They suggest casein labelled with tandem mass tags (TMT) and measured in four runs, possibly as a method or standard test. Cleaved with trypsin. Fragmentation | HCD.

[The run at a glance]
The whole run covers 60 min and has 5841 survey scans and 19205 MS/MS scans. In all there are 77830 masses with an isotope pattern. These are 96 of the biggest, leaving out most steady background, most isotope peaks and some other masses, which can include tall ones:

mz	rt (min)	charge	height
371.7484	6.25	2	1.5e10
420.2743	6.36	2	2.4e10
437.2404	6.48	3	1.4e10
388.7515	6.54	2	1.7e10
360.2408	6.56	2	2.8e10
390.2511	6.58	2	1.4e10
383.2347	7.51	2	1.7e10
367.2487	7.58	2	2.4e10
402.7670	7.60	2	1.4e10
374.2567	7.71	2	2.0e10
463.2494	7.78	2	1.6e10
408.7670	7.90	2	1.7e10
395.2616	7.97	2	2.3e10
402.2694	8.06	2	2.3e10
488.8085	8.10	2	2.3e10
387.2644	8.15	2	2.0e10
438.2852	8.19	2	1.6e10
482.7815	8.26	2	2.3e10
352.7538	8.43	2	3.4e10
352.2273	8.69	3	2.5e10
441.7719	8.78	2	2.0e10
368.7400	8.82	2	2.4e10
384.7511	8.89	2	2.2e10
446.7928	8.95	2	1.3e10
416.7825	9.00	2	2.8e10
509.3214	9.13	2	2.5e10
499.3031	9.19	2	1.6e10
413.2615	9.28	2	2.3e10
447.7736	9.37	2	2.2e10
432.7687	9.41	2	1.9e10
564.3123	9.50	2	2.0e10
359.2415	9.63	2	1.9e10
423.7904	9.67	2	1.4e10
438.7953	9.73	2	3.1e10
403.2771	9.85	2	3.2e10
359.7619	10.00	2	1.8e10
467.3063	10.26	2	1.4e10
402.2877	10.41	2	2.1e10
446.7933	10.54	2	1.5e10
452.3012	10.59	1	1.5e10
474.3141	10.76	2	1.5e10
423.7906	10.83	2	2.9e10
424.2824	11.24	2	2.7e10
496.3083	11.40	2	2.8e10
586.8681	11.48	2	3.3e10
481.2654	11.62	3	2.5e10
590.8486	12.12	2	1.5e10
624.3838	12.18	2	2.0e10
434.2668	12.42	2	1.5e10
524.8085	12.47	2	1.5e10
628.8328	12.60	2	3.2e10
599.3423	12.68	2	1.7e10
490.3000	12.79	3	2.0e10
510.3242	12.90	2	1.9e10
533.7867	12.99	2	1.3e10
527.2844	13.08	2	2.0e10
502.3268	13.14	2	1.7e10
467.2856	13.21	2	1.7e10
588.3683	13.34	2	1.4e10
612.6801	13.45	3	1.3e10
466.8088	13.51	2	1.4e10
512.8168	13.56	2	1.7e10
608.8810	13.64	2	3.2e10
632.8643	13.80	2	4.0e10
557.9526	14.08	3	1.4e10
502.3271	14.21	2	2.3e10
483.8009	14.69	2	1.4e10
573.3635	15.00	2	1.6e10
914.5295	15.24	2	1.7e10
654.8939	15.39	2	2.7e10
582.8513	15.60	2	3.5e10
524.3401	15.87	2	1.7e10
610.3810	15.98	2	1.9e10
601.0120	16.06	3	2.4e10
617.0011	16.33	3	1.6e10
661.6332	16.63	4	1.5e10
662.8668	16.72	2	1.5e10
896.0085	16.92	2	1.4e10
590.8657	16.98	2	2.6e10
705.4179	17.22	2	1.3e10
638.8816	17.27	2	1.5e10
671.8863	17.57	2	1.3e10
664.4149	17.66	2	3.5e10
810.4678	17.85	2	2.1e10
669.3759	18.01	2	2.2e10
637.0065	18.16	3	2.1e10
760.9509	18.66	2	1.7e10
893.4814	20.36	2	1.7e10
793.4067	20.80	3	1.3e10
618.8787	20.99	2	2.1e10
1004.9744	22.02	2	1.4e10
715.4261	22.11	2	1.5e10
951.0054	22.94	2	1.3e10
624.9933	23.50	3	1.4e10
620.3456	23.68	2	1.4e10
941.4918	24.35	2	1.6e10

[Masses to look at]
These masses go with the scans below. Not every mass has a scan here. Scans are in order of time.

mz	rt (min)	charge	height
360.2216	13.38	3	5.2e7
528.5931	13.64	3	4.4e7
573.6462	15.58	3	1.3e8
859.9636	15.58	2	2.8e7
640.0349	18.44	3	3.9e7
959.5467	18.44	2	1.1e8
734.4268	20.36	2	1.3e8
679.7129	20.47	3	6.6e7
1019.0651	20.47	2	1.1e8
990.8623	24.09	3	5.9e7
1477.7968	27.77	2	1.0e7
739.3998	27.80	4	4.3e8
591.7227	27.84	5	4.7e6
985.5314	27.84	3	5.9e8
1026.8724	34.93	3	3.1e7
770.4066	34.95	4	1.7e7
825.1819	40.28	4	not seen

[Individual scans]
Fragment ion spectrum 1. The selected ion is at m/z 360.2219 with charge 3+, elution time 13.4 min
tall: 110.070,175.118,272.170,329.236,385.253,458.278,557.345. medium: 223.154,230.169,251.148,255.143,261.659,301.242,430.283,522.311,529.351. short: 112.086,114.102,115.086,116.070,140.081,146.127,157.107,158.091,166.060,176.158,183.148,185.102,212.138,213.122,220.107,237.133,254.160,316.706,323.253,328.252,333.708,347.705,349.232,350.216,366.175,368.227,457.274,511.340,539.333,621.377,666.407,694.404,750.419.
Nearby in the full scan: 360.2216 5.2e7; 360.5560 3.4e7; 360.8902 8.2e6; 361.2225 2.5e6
Assignments: y1 at 175.118, y2 at 272.170, y3 at 385.253, y4 at 522.311, y4 2+ at 261.659, y5 at 621.377, y6 at 750.419, b1 at 329.236, b2 at 458.278, b3 at 557.345, b4 at 694.404, b4 2+ at 347.705, y1-H2O at 157.107, y1-NH3 at 158.091, y2-H2O at 254.160, y2-NH3 at 255.143, y3-NH3 at 368.227, b3-H2O at 539.333, a1 at 301.242, a2 at 430.283, a3 at 529.351, a4 at 666.407, internal HL-CO at 223.154, internal VH at 237.133, internal HL at 251.148, internal VHL at 350.216, internal EVH at 366.175, imm H at 110.070, imm R-NH3 at 112.086, cleaved tag at 230.169
ID: [TMT6plex]-VEVHLPR
Chance of being right: 0.99

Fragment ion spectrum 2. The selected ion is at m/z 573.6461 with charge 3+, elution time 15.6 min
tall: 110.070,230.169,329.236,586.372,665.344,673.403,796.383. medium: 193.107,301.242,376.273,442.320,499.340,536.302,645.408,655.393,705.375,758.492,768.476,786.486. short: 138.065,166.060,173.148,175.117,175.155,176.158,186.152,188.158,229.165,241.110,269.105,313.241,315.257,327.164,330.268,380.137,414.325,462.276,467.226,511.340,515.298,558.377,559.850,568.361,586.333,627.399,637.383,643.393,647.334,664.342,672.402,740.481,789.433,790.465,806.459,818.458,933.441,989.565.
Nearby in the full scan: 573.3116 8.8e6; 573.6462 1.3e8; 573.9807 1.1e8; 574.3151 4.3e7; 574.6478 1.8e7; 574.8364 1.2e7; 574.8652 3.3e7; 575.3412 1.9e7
Assignments: y1 at 376.273, y2 at 536.302, y3 at 665.344, y4 at 796.383, y5 at 933.441, y5 2+ at 467.226, b1 at 329.236, b2 at 442.320, b3 at 499.340, b4 at 586.372, b5 at 673.403, b6 at 786.486, b7 2+ at 462.276, y3-H2O at 647.334, b4-H2O at 568.361, b5-H2O at 655.393, b6-H2O at 768.476, a1 at 301.242, a2 at 414.325, a4 at 558.377, a5 at 645.408, a6 at 758.492, internal HM-CO at 241.110, internal HM at 269.105, imm H at 110.070, cleaved tag at 230.169
ID: [TMT6plex]-VLGSSIHMEC[Carbamidomethyl]K[TMT6plex]
Chance of being right: 0.99

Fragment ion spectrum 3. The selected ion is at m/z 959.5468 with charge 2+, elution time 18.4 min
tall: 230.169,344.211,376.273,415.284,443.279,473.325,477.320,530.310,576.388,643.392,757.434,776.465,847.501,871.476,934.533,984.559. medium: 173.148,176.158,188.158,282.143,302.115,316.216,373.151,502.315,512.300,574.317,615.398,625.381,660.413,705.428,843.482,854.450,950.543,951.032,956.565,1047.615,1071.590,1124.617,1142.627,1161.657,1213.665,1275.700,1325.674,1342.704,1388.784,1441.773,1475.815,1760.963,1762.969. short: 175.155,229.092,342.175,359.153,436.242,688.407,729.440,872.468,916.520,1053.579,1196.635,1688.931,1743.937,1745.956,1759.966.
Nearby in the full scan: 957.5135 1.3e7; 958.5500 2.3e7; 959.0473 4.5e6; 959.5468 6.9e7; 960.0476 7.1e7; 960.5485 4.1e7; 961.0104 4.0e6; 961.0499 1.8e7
Assignments: y1 at 376.273, y2 at 477.320, y3 at 576.388, y4 at 705.428, y5 at 776.465, y6 at 847.501, y7 at 934.533, y8 at 1047.615, y9 at 1161.657, y10 at 1275.700, y11 at 1388.784, y12 at 1475.815, b1 at 344.211, b2 at 443.279, b3 at 530.310, b4 at 643.392, b5 at 757.434, b6 at 871.476, b7 at 984.559, b8 at 1071.590, b9 at 1142.627, b10 at 1213.665, b11 at 1342.704, b12 at 1441.773, y4-NH3 at 688.407, y7-H2O at 916.520, b3-H2O at 512.300, b4-H2O at 625.381, b6-NH3 at 854.450, b8-H2O at 1053.579, b9-H2O at 1124.617, b10-NH3 at 1196.635, b11-NH3 at 1325.674, a1 at 316.216, a2 at 415.284, a3 at 502.315, a4 at 615.398, a5 at 729.440, a6 at 843.482, a7 at 956.565, precursor-H2O 2+ at 950.543, precursor-NH3 2+ at 951.032, internal NN at 229.092, internal LNN at 342.175, internal SAAE at 359.153, cleaved tag at 230.169
ID: [TMT6plex]-NVSLNNLSAAEVTK[TMT6plex]
Chance of being right: 0.99

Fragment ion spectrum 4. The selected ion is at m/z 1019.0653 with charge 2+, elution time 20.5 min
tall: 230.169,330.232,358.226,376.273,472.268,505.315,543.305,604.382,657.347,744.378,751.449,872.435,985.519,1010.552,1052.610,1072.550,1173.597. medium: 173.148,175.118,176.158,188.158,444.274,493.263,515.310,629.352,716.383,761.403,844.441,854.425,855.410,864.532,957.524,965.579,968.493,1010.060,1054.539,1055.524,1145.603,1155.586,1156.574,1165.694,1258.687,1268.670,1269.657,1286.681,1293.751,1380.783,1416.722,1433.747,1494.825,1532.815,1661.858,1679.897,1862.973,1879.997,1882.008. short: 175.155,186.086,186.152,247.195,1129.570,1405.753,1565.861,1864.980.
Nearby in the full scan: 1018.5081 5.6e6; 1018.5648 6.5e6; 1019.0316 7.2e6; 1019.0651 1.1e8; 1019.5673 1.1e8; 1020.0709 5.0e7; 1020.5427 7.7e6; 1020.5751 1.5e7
Assignments: y1 at 376.273, y2 at 505.315, y3 at 604.382, y4 at 751.449, y5 at 864.532, y6 at 965.579, y7 at 1052.610, y8 at 1165.694, y9 at 1293.751, y10 at 1380.783, y11 at 1494.825, y12 at 1565.861, y13 at 1679.897, b1 at 358.226, b2 at 472.268, b3 at 543.305, b4 at 657.347, b5 at 744.378, b6 at 872.435, b7 at 985.519, b8 at 1072.550, b9 at 1173.597, b10 at 1286.681, b11 at 1433.747, b12 at 1532.815, b13 at 1661.858, b6-H2O at 854.425, b6-NH3 at 855.410, b7-NH3 at 968.493, b8-H2O at 1054.539, b8-NH3 at 1055.524, b9-H2O at 1155.586, b9-NH3 at 1156.574, b10-H2O at 1268.670, b10-NH3 at 1269.657, b11-NH3 at 1416.722, a1 at 330.232, a2 at 444.274, a3 at 515.310, a4 at 629.352, a5 at 716.383, a6 at 844.441, a7 at 957.524, a9 at 1145.603, a10 at 1258.687, a11 at 1405.753, precursor-H2O 2+ at 1010.060, precursor-NH3 2+ at 1010.552, internal NA at 186.086, cleaved tag at 230.169
ID: [TMT6plex]-QNANSQLSTLFVEK[TMT6plex]
Chance of being right: 0.99

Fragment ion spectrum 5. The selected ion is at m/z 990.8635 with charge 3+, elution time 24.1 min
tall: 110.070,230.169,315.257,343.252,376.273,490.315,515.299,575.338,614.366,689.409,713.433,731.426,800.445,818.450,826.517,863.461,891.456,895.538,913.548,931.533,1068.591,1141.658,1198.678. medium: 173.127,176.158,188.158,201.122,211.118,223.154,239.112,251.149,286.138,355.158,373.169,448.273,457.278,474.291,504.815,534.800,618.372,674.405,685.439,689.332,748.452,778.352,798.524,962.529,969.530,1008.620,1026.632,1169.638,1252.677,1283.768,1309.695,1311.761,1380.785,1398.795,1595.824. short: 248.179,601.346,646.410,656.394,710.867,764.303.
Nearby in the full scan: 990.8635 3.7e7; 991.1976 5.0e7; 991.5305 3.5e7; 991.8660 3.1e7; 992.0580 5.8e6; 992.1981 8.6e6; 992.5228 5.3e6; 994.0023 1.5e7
Assignments: y1 at 376.273, y2 at 490.315, y3 at 618.372, y4 at 689.409, y5 at 818.450, y6 at 931.533, y7 at 1068.591, y7 2+ at 534.800, y8 at 1169.638, b1 at 343.252, b3 at 515.299, b4 at 614.366, b5 at 713.433, b6 at 826.517, b7 at 913.548, b8 at 1026.632, b9 at 1141.658, b10 at 1198.678, b11 at 1311.761, b12 at 1398.795, y3-NH3 at 601.346, y5-H2O at 800.445, y9-CH4SO at 1252.677, y10-CH4SO at 1309.695, y13-CH4SO at 1595.824, b7-H2O at 895.538, b8-H2O at 1008.620, b12-H2O at 1380.785, a1 at 315.257, a5 at 685.439, a6 at 798.524, a11 at 1283.768, precursor-CH4SO 3+ at 969.530, internal LS-CO at 173.127, internal LS at 201.122, internal TH-CO at 211.118, internal HL-CO at 223.154, internal TH at 239.112, internal HL at 251.149, internal IDG at 286.138, internal SIDG at 373.169, imm H at 110.070, cleaved tag at 230.169
ID: [TMT6plex]-IGDVVLSIDGISAQGM[Oxidation]THLEAQNK[TMT6plex]
Chance of being right: 0.99

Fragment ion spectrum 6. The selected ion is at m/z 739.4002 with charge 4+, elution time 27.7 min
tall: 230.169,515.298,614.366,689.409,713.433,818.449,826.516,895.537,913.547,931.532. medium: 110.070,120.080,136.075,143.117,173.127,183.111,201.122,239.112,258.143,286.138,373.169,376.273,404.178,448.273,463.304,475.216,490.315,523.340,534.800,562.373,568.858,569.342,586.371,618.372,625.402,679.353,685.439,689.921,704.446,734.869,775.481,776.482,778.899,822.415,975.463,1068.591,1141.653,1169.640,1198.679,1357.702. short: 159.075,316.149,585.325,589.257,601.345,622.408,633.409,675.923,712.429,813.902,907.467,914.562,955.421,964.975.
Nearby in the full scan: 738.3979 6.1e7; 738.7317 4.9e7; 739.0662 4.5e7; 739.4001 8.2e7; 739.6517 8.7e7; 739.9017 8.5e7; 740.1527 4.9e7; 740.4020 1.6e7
Against scan 5, the neutral mass is about 16.00 Da lighter. The peaks in common include that scan's y2, y3, y4, y5, y6, y7, y7 2+ and y8.
Assignments: y1 at 376.273, y2 at 490.315, y3 at 618.372, y4 at 689.409, y5 at 818.449, y6 at 931.532, y7 at 1068.591, y7 2+ at 534.800, y8 at 1169.640, y8 2+ at 585.325, y10 at 1357.702, y10 2+ at 679.353, y12 2+ at 778.899, y13 2+ at 822.415, y15 2+ at 907.467, y16 2+ at 964.975, b3 at 515.298, b4 at 614.366, b5 at 713.433, b6 at 826.516, b7 at 913.547, b9 at 1141.653, b10 at 1198.679, y3-NH3 at 601.345, y11-NH3 2+ at 734.869, y13-NH3 2+ at 813.902, b7-H2O at 895.537, a4 at 586.371, a5 at 685.439, internal SA at 159.075, internal LS-CO at 173.127, internal LS-H2O at 183.111, internal LS at 201.122, internal TH at 239.112, internal GIS at 258.143, internal IDG at 286.138, internal SID at 316.149, internal SIDG at 373.169, imm H at 110.070, cleaved tag at 230.169
ID: [TMT6plex]-IGDVVLSIDGISAQGMTHLEAQNK[TMT6plex]
Chance of being right: 0.99

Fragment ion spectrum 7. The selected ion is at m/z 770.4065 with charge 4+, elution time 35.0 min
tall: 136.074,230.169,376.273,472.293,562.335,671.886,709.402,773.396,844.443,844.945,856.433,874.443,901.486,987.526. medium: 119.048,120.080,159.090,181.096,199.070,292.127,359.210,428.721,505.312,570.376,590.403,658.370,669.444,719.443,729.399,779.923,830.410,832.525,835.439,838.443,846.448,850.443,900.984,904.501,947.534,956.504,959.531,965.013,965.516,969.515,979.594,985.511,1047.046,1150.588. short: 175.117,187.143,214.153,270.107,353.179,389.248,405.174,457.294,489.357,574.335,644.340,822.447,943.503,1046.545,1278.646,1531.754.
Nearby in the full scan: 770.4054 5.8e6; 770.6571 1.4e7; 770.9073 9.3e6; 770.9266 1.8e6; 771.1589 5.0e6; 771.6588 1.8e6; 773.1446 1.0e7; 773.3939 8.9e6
Assignments: y1 at 376.273, y2 at 505.312, y3 at 562.335, y4 at 709.402, y5 at 838.443, y6 at 985.511, y7 2+ at 671.886, y8 2+ at 729.399, y9 2+ at 779.923, y10 2+ at 844.443, y11 2+ at 900.984, y12 2+ at 965.013, y13 2+ at 1046.545, b1 at 359.210, b2 at 472.293, b3 at 658.370, b4 at 773.396, b5 at 874.443, b6 at 987.526, b7 at 1150.588, b8 at 1278.646, y10-H2O 2+ at 835.439, y12-NH3 2+ at 956.504, b5-H2O at 856.433, b6-H2O at 969.515, a5 at 846.448, a6 at 959.531, internal YQ at 292.127, internal TDK[TMT6plex] at 574.335, imm F at 120.080, imm Y at 136.074, imm W at 159.090, cleaved tag at 230.169, y10 2+ iso1 at 844.945, y11 2+ iso1 at 901.486, y12 2+ iso1 at 965.516, y13 2+ iso1 at 1047.046
ID: [TMT6plex]-ELWDTLYQLETDK[TMT6plex]FEFGEK[TMT6plex]
Chance of being right: 0.99

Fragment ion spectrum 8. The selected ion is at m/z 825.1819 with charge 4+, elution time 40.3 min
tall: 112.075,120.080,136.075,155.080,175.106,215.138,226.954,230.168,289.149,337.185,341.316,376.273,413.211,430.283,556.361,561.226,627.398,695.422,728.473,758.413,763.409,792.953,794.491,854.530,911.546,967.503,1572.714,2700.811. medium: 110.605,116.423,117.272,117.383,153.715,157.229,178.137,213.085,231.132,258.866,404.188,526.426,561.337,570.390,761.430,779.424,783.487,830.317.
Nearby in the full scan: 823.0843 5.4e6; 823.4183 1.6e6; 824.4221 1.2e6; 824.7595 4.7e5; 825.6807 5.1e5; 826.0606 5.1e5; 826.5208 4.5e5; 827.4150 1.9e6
Assignments: nothing assigned
ID: none found

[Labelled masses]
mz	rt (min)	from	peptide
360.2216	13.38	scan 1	[TMT6plex]-VEVHLPR
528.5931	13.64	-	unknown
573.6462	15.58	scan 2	[TMT6plex]-VLGSSIHMEC[Carbamidomethyl]K[TMT6plex]
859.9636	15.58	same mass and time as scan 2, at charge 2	[TMT6plex]-VLGSSIHMEC[Carbamidomethyl]K[TMT6plex]
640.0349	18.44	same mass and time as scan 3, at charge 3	[TMT6plex]-NVSLNNLSAAEVTK[TMT6plex]
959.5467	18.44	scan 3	[TMT6plex]-NVSLNNLSAAEVTK[TMT6plex]
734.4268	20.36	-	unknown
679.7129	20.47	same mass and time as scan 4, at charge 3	[TMT6plex]-QNANSQLSTLFVEK[TMT6plex]
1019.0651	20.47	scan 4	[TMT6plex]-QNANSQLSTLFVEK[TMT6plex]
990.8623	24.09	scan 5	[TMT6plex]-IGDVVLSIDGISAQGM[Oxidation]THLEAQNK[TMT6plex]
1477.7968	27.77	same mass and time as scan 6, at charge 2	[TMT6plex]-IGDVVLSIDGISAQGMTHLEAQNK[TMT6plex]
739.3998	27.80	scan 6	[TMT6plex]-IGDVVLSIDGISAQGMTHLEAQNK[TMT6plex]
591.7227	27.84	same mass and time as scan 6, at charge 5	[TMT6plex]-IGDVVLSIDGISAQGMTHLEAQNK[TMT6plex]
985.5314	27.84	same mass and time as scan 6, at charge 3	[TMT6plex]-IGDVVLSIDGISAQGMTHLEAQNK[TMT6plex]
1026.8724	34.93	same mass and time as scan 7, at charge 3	[TMT6plex]-ELWDTLYQLETDK[TMT6plex]FEFGEK[TMT6plex]
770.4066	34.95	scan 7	[TMT6plex]-ELWDTLYQLETDK[TMT6plex]FEFGEK[TMT6plex]
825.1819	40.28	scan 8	unknown